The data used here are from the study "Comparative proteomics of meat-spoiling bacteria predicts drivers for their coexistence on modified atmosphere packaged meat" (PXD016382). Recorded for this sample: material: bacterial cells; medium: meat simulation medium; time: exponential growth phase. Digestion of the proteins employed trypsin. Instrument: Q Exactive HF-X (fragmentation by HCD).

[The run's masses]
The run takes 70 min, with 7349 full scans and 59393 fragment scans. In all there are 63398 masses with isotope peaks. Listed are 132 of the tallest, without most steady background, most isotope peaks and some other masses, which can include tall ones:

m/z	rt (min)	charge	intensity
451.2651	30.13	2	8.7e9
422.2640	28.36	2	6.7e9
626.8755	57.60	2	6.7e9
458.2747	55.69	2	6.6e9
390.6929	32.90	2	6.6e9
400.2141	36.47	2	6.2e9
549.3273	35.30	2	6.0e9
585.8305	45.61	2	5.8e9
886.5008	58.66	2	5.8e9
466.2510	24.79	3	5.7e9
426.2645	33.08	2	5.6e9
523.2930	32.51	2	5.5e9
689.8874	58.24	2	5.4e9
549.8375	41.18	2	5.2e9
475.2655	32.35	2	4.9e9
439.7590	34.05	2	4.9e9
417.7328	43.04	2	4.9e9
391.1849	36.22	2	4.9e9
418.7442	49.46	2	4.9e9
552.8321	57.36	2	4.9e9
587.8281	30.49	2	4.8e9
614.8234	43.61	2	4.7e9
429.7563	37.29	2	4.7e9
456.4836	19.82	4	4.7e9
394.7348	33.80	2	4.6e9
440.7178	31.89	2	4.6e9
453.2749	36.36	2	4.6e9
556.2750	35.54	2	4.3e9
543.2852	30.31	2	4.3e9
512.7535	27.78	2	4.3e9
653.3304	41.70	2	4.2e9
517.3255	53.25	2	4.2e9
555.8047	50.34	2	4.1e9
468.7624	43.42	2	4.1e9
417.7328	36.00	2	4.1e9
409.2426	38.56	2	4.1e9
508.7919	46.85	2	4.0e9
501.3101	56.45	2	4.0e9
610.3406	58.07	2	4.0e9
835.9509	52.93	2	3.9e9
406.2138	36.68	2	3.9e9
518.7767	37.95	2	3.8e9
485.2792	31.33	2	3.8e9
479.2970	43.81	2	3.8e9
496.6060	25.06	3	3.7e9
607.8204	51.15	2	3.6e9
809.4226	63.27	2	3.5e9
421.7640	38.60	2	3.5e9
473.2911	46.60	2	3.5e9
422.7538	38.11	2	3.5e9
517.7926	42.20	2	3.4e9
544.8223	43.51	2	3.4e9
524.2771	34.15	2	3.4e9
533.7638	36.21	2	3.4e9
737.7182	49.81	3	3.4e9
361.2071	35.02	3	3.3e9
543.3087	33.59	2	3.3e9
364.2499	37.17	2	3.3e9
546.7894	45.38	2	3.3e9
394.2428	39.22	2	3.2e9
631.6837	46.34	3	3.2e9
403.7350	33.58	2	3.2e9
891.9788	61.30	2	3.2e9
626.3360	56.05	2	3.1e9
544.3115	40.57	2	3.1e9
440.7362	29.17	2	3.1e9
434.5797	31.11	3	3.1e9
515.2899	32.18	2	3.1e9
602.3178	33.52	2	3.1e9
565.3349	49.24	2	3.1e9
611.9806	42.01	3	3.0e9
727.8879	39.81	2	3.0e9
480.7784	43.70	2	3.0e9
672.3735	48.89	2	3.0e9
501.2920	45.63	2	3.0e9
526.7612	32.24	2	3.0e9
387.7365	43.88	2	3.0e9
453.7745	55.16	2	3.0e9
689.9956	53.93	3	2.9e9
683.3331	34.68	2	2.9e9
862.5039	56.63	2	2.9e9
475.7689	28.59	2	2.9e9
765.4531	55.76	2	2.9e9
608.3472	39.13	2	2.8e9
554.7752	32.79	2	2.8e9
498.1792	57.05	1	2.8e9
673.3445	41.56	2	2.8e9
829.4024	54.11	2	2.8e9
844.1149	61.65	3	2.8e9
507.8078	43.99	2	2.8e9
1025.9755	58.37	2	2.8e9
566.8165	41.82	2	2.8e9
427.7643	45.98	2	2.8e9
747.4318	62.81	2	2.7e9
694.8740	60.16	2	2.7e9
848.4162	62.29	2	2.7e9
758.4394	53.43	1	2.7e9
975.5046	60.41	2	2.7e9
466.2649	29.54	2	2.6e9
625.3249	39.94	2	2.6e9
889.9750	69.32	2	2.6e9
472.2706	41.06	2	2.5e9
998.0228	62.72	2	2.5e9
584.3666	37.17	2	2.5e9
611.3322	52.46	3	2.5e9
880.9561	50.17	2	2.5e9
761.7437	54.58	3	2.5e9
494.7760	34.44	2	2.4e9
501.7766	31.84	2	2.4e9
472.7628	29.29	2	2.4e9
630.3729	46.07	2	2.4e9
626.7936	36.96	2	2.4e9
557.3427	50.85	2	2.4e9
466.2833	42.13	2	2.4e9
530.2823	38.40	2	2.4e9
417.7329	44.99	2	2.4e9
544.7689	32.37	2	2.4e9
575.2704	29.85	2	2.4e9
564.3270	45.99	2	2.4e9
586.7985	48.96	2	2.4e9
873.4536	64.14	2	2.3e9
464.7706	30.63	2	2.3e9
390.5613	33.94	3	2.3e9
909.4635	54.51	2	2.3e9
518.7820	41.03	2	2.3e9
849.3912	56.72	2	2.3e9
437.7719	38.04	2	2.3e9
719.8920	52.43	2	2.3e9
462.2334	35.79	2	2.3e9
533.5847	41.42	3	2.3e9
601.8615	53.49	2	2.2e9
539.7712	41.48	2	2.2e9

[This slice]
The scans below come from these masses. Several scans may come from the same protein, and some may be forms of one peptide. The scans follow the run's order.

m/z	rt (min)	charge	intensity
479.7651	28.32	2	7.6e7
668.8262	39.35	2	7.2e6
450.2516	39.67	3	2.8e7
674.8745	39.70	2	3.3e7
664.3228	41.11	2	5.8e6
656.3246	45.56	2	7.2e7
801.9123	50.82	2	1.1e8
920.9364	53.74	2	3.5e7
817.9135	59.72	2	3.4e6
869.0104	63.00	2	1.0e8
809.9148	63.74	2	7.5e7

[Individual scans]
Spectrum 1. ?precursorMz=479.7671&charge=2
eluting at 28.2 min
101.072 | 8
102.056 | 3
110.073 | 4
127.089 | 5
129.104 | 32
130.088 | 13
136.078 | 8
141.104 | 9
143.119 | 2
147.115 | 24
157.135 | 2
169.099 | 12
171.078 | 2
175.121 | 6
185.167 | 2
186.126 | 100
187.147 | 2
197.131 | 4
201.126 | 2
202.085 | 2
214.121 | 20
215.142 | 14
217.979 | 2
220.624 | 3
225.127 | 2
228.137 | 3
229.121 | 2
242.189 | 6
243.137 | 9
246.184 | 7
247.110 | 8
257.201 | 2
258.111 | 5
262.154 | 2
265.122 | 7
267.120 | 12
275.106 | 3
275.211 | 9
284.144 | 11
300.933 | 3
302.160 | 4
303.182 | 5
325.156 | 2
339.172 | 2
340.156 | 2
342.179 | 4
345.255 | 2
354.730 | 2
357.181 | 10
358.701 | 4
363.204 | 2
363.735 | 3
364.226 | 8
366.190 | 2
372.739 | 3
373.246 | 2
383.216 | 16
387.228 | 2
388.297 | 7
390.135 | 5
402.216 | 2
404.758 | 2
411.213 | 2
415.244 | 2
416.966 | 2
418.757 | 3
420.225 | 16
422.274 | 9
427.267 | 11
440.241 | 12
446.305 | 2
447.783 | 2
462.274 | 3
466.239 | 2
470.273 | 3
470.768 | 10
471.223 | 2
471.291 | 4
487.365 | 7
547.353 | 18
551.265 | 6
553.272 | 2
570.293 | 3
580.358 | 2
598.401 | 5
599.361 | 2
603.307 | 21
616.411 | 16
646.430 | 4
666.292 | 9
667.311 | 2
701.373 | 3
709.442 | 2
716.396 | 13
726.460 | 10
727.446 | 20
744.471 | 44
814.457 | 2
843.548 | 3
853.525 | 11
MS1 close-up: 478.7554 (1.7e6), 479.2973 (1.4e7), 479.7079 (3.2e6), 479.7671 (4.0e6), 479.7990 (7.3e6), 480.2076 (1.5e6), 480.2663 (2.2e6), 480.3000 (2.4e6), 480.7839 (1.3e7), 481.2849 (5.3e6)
What each peak is:
- 175.121: y1
- 303.182: y2
- 440.241: y3
- 603.307: y4
- 302.160: y4^2
- 716.396: y5
- 358.701: y5^2
- 415.244: y6^2
- 243.137: b2
- 225.127: b2-H2O
- 102.056: a1
- 215.142: a2
- 101.072: imm(Q)
- 110.073: imm(H)
- 136.078: imm(Y)
Sequence: ELIYHQR
ID confidence: 90%
Other candidates: -
Source protein: Protein translocase subunit SecA (secA, A0A9Q3SWW6)
Further peaks fit a co-eluting peptide: NVQEVLKK, charge 2, m/z 479.30; its peaks: y1 147.115, b2 214.121, y2 275.211, y3 388.297, b4 471.223, y4 487.365, b5 570.293, y5 616.411, y6 744.471

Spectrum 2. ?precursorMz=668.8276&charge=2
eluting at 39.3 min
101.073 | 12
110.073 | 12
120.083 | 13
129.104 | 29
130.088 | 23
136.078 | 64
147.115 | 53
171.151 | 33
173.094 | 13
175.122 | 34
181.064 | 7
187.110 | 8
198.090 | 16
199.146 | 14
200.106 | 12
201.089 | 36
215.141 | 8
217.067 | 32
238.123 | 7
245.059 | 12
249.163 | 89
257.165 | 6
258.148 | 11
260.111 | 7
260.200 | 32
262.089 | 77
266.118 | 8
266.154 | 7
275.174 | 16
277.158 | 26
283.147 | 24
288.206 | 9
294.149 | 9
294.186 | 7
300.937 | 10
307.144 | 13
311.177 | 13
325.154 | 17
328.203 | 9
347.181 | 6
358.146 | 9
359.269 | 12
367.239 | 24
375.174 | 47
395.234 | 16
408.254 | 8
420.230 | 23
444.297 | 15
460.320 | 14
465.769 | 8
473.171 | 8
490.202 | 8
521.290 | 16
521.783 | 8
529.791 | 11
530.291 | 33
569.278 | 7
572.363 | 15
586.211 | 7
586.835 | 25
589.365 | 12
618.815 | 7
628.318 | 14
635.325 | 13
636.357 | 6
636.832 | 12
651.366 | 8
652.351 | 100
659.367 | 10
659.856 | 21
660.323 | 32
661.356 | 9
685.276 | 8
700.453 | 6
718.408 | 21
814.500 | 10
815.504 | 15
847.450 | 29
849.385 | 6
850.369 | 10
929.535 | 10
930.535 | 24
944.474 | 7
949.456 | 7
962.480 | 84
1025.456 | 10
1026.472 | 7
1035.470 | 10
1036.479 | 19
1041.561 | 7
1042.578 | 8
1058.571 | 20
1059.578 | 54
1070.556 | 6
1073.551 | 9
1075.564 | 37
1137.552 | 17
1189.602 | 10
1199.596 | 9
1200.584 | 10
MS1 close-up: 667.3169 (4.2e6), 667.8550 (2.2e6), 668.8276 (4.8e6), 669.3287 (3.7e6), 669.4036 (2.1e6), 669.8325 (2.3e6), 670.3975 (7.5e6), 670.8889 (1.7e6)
What each peak is:
- 147.115: y1
- 260.200: y2
- 359.269: y3
- 460.320: y4
- 589.365: y5
- 718.408: y6
- 847.450: y7
- 962.480: y8
- 1075.564: y9
- 1189.602: y10
- 262.089: b2
- 375.174: b3
- 490.202: b4
- 129.104: y1-H2O
- 130.088: y1-NH3
- 944.474: y8-H2O
- 198.090: b2-CH4SO
- 245.059: b2-NH3
- 311.177: b3-CH4SO
- 358.146: b3-NH3
- 473.171: b4-NH3
- 347.181: a3
Sequence: M[Oxidation]NLDEEETVIK
ID confidence: 99%
Other candidates: -
Source protein: Protein translocase subunit SecA (secA, A0A9Q3SWW6)

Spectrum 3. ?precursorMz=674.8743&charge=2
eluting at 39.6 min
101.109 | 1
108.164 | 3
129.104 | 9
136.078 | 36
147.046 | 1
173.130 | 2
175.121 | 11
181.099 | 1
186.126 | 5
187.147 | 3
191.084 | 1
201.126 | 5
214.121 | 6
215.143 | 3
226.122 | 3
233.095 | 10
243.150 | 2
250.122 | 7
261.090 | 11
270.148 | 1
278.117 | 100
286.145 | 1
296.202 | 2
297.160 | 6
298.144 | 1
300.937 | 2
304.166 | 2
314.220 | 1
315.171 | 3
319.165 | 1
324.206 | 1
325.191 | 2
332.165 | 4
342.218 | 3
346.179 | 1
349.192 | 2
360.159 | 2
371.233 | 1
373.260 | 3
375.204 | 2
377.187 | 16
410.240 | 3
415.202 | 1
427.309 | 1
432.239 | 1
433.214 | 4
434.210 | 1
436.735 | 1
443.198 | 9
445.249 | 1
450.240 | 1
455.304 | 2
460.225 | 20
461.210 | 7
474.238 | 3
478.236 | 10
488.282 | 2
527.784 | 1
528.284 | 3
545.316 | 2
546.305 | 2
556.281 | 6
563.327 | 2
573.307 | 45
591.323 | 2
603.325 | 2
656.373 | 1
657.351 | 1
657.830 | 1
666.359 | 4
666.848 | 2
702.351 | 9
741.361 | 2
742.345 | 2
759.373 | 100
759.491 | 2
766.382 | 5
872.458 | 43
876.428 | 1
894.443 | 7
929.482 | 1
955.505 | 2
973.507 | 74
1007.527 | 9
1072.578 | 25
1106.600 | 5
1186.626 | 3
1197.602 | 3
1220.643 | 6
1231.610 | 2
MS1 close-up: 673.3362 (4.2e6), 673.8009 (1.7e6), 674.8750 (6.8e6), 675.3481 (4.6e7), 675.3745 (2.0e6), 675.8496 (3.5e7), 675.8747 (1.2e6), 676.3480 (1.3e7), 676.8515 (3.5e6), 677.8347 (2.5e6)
What each peak is:
- 175.121: y1
- 373.260: y3
- 766.382: y6
- 894.443: y7
- 1007.527: y8
- 1106.600: y9
- 1220.643: y10
- 243.150: b2
- 342.218: b3
- 455.304: b4
- 876.428: y7-H2O
- 226.122: b2-NH3
- 324.206: b3-H2O
- 325.191: b3-NH3
- 101.109: a1
- 314.220: a3
- 427.309: a4
- 666.359: prec-NH3^2
- 136.078: imm(Y)
Sequence: KNVLQYDDVVR
ID confidence: 90%
Other candidates: -
Source protein: Protein translocase subunit SecA (secA, A0A9Q3SWW6)
Further peaks fit a co-eluting peptide: YNVTIGEPTAER, charge 2, m/z 675.35; its peaks: b2 278.117, y2 304.166, y3 375.204, b3 377.187, b4 478.236, y5 573.307, b5 591.323, y6 702.351, y7 759.373, y8 872.458, y9 973.507, y10 1072.578, y11 1186.626

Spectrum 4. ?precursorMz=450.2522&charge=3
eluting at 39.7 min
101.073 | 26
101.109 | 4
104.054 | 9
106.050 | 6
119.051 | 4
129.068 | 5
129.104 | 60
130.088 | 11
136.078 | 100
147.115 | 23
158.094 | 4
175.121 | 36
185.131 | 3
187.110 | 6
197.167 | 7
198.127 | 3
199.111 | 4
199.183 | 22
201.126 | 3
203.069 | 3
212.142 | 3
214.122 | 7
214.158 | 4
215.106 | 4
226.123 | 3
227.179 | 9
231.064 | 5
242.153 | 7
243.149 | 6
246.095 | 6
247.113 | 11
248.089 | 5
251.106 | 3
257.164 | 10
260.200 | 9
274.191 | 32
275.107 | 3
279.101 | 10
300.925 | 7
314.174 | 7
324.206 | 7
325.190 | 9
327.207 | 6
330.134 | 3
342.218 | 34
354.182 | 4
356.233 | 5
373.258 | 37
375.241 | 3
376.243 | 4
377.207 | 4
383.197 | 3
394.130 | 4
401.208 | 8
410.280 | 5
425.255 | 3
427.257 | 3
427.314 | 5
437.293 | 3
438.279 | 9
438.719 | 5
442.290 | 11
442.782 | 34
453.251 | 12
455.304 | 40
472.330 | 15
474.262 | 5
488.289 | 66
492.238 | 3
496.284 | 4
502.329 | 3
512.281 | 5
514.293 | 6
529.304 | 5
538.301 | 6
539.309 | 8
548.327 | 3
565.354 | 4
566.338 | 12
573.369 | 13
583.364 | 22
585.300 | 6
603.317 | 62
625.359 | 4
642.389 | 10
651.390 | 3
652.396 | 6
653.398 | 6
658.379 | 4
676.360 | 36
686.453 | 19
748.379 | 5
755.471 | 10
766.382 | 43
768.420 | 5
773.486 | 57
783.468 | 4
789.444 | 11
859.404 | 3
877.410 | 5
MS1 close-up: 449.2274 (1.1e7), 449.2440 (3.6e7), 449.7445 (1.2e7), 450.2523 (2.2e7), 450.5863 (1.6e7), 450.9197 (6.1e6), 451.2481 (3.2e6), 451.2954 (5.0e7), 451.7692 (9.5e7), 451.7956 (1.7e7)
The same neutral mass as scan 3, at another charge and at about the same time. Recurring here: that scan's b2, b3, b4, y1, y3 and y6.
What each peak is:
- 175.121: y1
- 274.191: y2
- 373.258: y3
- 488.289: y4
- 603.317: y5
- 766.382: y6
- 243.149: b2
- 342.218: b3
- 455.304: b4
- 583.364: b5
- 158.094: y1-NH3
- 257.164: y2-NH3
- 356.233: y3-NH3
- 748.379: y6-H2O
- 877.410: y7-NH3
- 438.719: y7-H2O^2
- 226.123: b2-NH3
- 324.206: b3-H2O
- 325.190: b3-NH3
- 437.293: b4-H2O
- 438.279: b4-NH3
- 565.354: b5-H2O
- 566.338: b5-NH3
- 101.109: a1
- 187.110: int. DV-CO
- 203.069: int. DD-CO
- 214.122: int. NV
- 214.158: int. LQ-CO
- 215.106: int. DV
- 231.064: int. DD
- 242.153: int. LQ
- 251.106: int. YD-CO
- 279.101: int. YD
- 314.174: int. DVV
- 327.207: int. NVL
- 330.134: int. DDV
- 394.130: int. YDD
- 101.073: imm(Q)
- 136.078: imm(Y)
Sequence: KNVLQYDDVVR
ID confidence: 99%
Other candidates: -
Source protein: Protein translocase subunit SecA (secA, A0A9Q3SWW6)

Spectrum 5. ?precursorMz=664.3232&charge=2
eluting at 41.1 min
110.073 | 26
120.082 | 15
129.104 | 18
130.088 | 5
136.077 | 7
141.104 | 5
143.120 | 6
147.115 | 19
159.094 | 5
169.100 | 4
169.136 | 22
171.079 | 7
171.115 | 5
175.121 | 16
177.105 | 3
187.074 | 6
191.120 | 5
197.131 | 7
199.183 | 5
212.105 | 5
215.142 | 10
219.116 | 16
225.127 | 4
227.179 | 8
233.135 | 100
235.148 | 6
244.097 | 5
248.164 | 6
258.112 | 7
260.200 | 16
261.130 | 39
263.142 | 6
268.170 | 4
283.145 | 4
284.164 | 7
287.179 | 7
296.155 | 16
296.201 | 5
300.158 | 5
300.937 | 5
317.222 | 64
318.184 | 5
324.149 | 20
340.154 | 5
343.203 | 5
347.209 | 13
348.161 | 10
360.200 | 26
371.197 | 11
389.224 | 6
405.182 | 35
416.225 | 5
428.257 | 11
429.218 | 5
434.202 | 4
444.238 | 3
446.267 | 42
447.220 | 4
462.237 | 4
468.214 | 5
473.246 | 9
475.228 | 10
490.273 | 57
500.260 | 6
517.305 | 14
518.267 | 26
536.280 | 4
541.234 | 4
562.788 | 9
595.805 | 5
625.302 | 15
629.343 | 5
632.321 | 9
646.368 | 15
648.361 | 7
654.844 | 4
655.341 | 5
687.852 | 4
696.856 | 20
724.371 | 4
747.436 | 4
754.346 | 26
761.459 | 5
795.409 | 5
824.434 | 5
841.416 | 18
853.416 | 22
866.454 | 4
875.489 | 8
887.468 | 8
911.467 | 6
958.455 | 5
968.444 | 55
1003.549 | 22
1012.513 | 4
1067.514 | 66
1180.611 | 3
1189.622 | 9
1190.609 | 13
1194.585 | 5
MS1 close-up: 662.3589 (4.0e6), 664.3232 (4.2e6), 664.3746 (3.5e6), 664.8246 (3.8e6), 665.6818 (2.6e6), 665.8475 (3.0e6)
What each peak is:
- 175.121: y1
- 347.209: y3
- 462.237: y4
- 625.302: y5
- 754.346: y6
- 853.416: y7
- 968.444: y8
- 1067.514: y9
- 261.130: b2
- 360.200: b3
- 475.228: b4
- 197.131: b2-CH4SO
- 296.201: b3-CH4SO
- 233.135: a2
- 632.321: prec-CH4SO^2
- 136.077: imm(Y)
Sequence: M[Oxidation]IVDVEYDATR
ID confidence: 99%
Other candidates: -
Source protein: Protein translocase subunit SecA (secA, A0A9Q3SWW6)
Further peaks fit a co-eluting peptide: HWQQVQTMLR, charge 2, m/z 663.85; its peaks: b2 324.149, y5 648.361, y7 875.489, y8 1003.549, y9 1189.622

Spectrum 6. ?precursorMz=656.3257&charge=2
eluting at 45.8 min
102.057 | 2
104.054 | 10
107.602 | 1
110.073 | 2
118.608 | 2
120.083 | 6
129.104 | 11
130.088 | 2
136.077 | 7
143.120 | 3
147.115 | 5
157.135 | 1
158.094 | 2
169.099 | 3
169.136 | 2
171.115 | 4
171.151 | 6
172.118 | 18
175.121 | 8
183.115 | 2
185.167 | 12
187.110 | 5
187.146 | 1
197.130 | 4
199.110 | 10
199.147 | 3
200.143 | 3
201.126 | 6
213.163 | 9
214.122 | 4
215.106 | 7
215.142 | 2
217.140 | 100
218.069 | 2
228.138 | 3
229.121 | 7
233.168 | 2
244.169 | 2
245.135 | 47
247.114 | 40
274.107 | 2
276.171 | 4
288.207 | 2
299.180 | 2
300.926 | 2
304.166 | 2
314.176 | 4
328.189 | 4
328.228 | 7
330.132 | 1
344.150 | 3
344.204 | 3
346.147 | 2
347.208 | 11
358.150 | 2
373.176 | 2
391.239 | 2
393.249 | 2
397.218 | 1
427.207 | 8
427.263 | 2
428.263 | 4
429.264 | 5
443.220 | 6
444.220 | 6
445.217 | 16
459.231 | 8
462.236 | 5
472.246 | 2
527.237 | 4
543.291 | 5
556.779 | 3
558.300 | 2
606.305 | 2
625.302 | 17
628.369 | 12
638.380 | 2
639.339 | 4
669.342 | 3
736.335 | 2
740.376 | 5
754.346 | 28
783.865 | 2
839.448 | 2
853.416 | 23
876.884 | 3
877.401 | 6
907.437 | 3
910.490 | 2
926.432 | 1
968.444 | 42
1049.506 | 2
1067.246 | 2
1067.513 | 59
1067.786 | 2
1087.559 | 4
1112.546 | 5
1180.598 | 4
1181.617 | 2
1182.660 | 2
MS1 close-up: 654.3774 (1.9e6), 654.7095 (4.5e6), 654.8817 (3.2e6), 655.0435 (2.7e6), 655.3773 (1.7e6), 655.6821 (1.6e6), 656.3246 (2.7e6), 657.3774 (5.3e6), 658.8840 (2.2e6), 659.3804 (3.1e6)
Relative to scan 5, the neutral mass is about 16.00 Da lighter. Recurring here: that scan's y1, y3, y4, y5, y6, y7, y8 and y9. Moved by the same mass: scan 5's b2 to 245.135, b3 to 344.204, b4 to 459.231.
What each peak is:
- 175.121: y1
- 276.171: y2
- 347.208: y3
- 462.236: y4
- 625.302: y5
- 754.346: y6
- 853.416: y7
- 427.207: y7^2
- 968.444: y8
- 1067.513: y9
- 1180.598: y10
- 245.135: b2
- 344.204: b3
- 459.231: b4
- 558.300: b5
- 158.094: y1-NH3
- 736.335: y6-H2O
- 1049.506: y9-H2O
- 669.342: b6-H2O
- 217.140: a2
- 185.167: int. IV-CO
- 187.110: int. VD-CO
- 201.126: int. VE-CO
- 213.163: int. IV
- 215.106: int. VD
- 229.121: int. VE
- 314.176: int. VDV
- 328.189: int. IVD
- 344.150: int. DVE
- 427.263: int. IVDV
- 443.220: int. VDVE
- 102.057: imm(E)
- 104.054: imm(M)
- 136.077: imm(Y)
Sequence: MIVDVEYDATR
ID confidence: 99%
Other candidates: -
Source protein: Protein translocase subunit SecA (secA, A0A9Q3SWW6)

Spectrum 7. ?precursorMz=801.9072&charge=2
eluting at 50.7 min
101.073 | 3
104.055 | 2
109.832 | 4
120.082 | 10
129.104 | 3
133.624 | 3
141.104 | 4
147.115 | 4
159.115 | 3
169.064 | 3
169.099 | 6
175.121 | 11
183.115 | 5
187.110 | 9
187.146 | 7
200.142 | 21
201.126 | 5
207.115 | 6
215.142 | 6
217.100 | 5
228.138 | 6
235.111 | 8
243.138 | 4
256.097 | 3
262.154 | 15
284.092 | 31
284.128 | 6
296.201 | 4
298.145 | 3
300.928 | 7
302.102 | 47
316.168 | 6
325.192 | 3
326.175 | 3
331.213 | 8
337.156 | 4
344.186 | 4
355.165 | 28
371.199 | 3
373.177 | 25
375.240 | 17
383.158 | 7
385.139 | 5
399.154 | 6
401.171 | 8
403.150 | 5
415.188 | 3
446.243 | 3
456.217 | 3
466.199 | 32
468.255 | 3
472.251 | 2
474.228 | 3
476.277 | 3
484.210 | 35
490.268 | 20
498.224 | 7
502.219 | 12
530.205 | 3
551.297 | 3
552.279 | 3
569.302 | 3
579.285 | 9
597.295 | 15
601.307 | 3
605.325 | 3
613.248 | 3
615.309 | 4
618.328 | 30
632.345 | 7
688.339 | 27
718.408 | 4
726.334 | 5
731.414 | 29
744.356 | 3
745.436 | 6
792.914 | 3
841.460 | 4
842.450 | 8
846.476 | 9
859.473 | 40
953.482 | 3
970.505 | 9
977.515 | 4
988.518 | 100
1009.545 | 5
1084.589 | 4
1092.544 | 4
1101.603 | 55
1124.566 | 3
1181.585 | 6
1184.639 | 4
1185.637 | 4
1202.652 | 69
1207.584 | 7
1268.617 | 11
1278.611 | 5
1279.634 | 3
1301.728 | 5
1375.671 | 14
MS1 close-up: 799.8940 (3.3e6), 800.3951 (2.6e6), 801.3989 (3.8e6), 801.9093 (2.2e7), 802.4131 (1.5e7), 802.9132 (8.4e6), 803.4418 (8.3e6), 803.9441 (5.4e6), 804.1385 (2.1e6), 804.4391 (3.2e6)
What each peak is:
- 175.121: y1
- 262.154: y2
- 375.240: y3
- 490.268: y4
- 618.328: y5
- 731.414: y6
- 859.473: y7
- 988.518: y8
- 1101.603: y9
- 1202.652: y10
- 1301.728: y11
- 302.102: b3
- 401.171: b4
- 502.219: b5
- 615.309: b6
- 744.356: b7
- 601.307: y5-NH3
- 841.460: y7-H2O
- 842.450: y7-NH3
- 970.505: y8-H2O
- 1184.639: y10-H2O
- 169.064: b2-H2O
- 284.092: b3-H2O
- 383.158: b4-H2O
- 484.210: b5-H2O
- 597.295: b6-H2O
- 726.334: b7-H2O
- 373.177: a4
- 474.228: a5
- 792.914: prec-H2O^2
- 183.115: int. VT-H2O
- 187.146: int. TI-CO
- 201.126: int. VT
- 215.142: int. TI
- 243.138: int. IE
- 326.175: int. TIE-H2O
- 344.186: int. TIE
- 371.199: int. IEQ
- 101.073: imm(Q)
- 1185.637: y10-H2O isotope
Sequence: EGDVTIEQLQDLSR
ID confidence: 90%
Other candidates: -
Source protein: Protein translocase subunit SecA (secA, A0A9Q3SWW6)

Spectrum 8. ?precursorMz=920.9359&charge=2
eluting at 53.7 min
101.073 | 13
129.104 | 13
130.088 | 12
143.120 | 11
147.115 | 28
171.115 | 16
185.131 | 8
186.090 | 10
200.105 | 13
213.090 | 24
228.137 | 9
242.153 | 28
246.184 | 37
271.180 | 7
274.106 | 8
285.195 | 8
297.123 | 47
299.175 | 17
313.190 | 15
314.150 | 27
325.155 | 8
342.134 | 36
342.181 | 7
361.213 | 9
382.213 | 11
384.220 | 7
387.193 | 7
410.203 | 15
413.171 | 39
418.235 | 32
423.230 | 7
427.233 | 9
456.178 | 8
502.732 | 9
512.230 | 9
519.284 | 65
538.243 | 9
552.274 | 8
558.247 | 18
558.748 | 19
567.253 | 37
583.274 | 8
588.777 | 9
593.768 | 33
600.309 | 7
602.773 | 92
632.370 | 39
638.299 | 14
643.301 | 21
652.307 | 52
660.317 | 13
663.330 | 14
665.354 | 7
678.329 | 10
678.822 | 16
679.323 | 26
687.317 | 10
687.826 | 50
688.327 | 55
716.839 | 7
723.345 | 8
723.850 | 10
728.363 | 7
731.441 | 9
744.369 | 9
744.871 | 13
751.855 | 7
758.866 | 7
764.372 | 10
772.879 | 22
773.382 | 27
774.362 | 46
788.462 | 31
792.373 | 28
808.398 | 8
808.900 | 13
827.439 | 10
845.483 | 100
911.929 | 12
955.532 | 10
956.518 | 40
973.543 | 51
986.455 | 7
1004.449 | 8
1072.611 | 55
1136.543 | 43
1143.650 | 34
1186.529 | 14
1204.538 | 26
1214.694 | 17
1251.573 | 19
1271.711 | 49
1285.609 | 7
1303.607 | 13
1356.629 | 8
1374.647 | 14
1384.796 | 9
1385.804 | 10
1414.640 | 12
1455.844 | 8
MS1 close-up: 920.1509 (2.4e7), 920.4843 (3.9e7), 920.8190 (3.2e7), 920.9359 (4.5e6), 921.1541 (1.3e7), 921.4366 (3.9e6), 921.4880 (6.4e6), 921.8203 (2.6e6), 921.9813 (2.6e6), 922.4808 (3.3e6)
What each peak is:
- 147.115: y1
- 423.230: y3
- 552.274: y4
- 665.354: y5
- 1136.543: y9
- 1251.573: y10
- 1414.640: y11
- 764.372: y12^2
- 186.090: b2
- 314.150: b3
- 427.233: b4
- 129.104: y1-H2O
- 130.088: y1-NH3
- 297.123: b3-NH3
- 410.203: b4-NH3
- 687.317: b6-H2O
- 101.073: a1
- 911.929: prec-H2O^2
Sequence: QGQLYDPDQMLEFEK
ID confidence: 90%
Other candidates: -
Source protein: Protein translocase subunit SecA (secA, A0A9Q3SWW6)

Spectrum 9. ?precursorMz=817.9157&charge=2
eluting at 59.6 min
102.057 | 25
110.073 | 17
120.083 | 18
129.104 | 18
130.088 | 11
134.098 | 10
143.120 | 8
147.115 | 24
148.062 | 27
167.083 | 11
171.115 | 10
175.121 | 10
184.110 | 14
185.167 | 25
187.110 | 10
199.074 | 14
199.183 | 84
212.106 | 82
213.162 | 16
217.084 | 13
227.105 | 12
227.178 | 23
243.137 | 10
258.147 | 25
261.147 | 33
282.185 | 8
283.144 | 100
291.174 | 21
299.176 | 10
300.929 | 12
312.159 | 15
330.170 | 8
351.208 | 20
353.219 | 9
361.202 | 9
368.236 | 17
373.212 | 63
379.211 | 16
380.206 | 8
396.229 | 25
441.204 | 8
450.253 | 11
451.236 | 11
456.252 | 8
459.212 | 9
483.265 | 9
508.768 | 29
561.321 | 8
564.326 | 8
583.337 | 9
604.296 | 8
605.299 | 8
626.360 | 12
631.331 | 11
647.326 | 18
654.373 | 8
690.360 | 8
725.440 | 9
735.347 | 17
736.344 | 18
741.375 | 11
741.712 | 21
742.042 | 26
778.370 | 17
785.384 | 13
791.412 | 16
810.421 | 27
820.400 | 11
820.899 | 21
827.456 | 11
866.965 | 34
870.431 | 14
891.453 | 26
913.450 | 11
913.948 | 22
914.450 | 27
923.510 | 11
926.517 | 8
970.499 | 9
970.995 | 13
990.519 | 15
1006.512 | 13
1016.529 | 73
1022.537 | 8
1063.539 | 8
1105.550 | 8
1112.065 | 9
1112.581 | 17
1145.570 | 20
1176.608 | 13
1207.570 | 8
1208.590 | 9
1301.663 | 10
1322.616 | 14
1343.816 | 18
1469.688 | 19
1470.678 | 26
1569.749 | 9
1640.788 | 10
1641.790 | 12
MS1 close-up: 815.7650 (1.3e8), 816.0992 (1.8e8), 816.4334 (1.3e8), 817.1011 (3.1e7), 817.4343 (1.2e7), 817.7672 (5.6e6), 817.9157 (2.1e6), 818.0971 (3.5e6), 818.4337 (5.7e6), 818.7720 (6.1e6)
What each peak is:
- 175.121: y1
- 647.326: y5
- 778.370: y6
- 891.453: y7
- 990.519: y8
- 1176.608: y9
- 217.084: b2
- 330.170: b3
- 459.212: b4
- 827.456: y7-CH4SO
- 926.517: y8-CH4SO
- 199.074: b2-H2O
- 312.159: b3-H2O
- 441.204: b4-H2O
- 102.057: a1
Sequence: ESLEWVLMPM[Oxidation]VER
ID confidence: 65%
Other candidates: ESLEWVLM[Oxidation]PMVER, 25%
Source protein: Protein translocase subunit SecA (secA, A0A9Q3SWW6)
Further peaks fit a co-eluting peptide: VLDGAVAVLDGAAGVEPQTETVWR, charge 3, m/z 818.44; its peaks: b2 213.162, y2 361.202, b5 456.252, y4 561.321, b7 626.360, y5 690.360, y6 791.412, y8 1016.529, y9 1145.570, y11 1301.663

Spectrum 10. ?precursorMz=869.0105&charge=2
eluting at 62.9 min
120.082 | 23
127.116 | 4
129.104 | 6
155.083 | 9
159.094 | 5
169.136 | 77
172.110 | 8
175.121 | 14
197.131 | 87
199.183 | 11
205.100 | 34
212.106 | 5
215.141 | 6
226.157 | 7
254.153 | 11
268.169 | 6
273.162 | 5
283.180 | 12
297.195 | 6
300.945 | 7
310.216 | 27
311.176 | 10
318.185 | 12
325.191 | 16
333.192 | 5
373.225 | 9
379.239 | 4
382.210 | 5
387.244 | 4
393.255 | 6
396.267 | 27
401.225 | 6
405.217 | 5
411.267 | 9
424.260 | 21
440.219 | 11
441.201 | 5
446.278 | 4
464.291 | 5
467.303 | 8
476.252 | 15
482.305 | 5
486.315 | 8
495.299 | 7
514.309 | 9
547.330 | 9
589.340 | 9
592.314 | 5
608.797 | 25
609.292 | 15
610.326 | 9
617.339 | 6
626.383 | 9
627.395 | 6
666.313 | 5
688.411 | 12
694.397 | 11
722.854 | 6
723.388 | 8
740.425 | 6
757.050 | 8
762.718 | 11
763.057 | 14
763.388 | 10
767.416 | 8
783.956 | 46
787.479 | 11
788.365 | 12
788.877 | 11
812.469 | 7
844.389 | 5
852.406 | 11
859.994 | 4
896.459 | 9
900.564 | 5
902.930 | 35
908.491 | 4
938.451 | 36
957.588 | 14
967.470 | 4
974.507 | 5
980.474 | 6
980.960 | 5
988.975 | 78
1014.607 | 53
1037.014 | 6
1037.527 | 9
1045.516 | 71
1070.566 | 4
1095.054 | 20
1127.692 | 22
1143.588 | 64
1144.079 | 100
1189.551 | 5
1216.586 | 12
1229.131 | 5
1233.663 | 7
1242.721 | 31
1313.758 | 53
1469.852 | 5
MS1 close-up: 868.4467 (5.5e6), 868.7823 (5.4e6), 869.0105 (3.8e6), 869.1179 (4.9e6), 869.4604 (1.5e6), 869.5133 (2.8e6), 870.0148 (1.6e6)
What each peak is:
- 175.121: y1
- 405.217: y3
- 476.252: y4
- 589.340: y5
- 688.411: y6
- 787.479: y7
- 900.564: y8
- 957.588: y9
- 1014.607: y10
- 1127.692: y11
- 1242.721: y12
- 1313.758: y13
- 1469.852: y15
- 783.956: y16^2
- 812.469: y17^2
- 268.169: b3
- 325.191: b4
- 424.260: b5
- 495.299: b6
- 610.326: b7
- 592.314: b7-H2O
- 297.195: a4
- 396.267: a5
- 467.303: a6
- 212.106: int. GPG
- 254.153: int. PGV
- 311.176: int. GPGV
- 440.219: int. PGVAD
Sequence: LGPGVADLGGLVVIATER
ID confidence: 99%
Other candidates: -
Source protein: Protein translocase subunit SecA (secA, A0A9Q3SWW6)
Further peaks fit a co-eluting peptide: FGLPVITATQMLDSMEENPRPTR, charge 3, m/z 868.45; its peaks: b2 205.100, b3 318.185, y3 373.225, b5 514.309, y5 626.383, b6 627.395, y6 740.425, y10 1216.586

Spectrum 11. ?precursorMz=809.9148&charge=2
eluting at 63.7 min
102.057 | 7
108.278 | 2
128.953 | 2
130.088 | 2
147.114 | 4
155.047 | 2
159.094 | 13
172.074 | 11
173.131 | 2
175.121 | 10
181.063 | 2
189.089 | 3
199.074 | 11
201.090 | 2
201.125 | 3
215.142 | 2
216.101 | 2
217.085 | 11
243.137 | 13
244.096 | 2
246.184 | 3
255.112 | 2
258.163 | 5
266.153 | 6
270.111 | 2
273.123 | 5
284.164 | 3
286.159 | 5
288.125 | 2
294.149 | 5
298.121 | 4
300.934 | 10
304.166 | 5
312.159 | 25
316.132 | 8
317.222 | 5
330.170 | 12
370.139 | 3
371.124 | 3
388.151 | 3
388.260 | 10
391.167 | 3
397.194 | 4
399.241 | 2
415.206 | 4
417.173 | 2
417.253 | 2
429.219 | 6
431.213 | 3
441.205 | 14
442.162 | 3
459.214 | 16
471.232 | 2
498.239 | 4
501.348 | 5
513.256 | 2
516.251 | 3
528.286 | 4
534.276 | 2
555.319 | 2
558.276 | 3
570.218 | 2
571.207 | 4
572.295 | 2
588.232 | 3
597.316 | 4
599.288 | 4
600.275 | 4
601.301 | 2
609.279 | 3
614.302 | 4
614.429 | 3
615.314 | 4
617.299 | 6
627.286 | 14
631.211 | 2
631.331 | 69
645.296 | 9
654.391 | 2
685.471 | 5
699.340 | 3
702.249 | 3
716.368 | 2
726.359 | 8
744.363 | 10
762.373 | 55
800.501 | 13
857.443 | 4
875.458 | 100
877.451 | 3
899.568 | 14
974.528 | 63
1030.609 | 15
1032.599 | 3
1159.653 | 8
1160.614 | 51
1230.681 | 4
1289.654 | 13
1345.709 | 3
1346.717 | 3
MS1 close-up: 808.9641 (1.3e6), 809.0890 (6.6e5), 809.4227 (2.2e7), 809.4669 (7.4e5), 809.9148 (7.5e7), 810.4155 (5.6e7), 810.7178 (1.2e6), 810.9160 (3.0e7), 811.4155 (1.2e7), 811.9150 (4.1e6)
What each peak is:
- 175.121: y1
- 304.166: y2
- 534.276: y4
- 631.331: y5
- 762.373: y6
- 875.458: y7
- 974.528: y8
- 1160.614: y9
- 1289.654: y10
- 217.085: b2
- 330.170: b3
- 459.214: b4
- 645.296: b5
- 744.363: b6
- 614.302: y5-NH3
- 572.295: y9-NH3^2
- 199.074: b2-H2O
- 312.159: b3-H2O
- 441.205: b4-H2O
- 627.286: b5-H2O
- 726.359: b6-H2O
- 102.057: a1
- 189.089: a2
- 617.299: a5
- 716.368: a6
- 173.131: int. SL-CO
- 201.125: int. SL
- 215.142: int. LE-CO
- 243.137: int. LE
- 258.163: int. WV-CO
- 286.159: int. WV
- 298.121: int. EW-H2O
- 316.132: int. EW
- 397.194: int. EWV-H2O
- 399.241: int. WVL
- 415.206: int. EWV
- 429.219: int. LEW
- 516.251: int. SLEW
- 528.286: int. LEWV
- 159.094: imm(W)
Sequence: ESLEWVLMPMVER
ID confidence: 99%
Other candidates: -
Source protein: Protein translocase subunit SecA (secA, A0A9Q3SWW6)
Further peaks fit a co-eluting peptide: GNTDAEMVDALIAAVK, charge 2, m/z 809.42; its peaks: y1 147.114, b2 172.074, y2 246.184, b3 273.123, y3 317.222, b4 388.151, y4 388.260, y5 501.348, b6 588.232, y6 614.429, y7 685.471, y8 800.501, y9 899.568, y10 1030.609, y11 1159.653

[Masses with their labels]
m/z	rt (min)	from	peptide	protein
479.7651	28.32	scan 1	ELIYHQR	secA
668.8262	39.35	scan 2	M[Oxidation]NLDEEETVIK	secA
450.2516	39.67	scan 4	KNVLQYDDVVR	secA
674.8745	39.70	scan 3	KNVLQYDDVVR	secA
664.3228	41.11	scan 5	M[Oxidation]IVDVEYDATR	secA
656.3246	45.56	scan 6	MIVDVEYDATR	secA
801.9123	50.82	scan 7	EGDVTIEQLQDLSR	secA
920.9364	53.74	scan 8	QGQLYDPDQMLEFEK	secA
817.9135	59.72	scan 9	ESLEWVLMPM[Oxidation]VER (site uncertain)	secA
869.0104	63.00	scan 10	LGPGVADLGGLVVIATER	secA
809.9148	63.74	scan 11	ESLEWVLMPMVER	secA

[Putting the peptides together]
- Scans 1, 2, 3, 4, 5, 6, 7, 8, 9, 10 and 11: 8 peptides of Protein translocase subunit SecA (secA, A0A9Q3SWW6). These scans cover residues 511-528, 577-587, 611-621, 625-631, 639-651, 685-698, 717-731 and 781-791 of its 804 residues.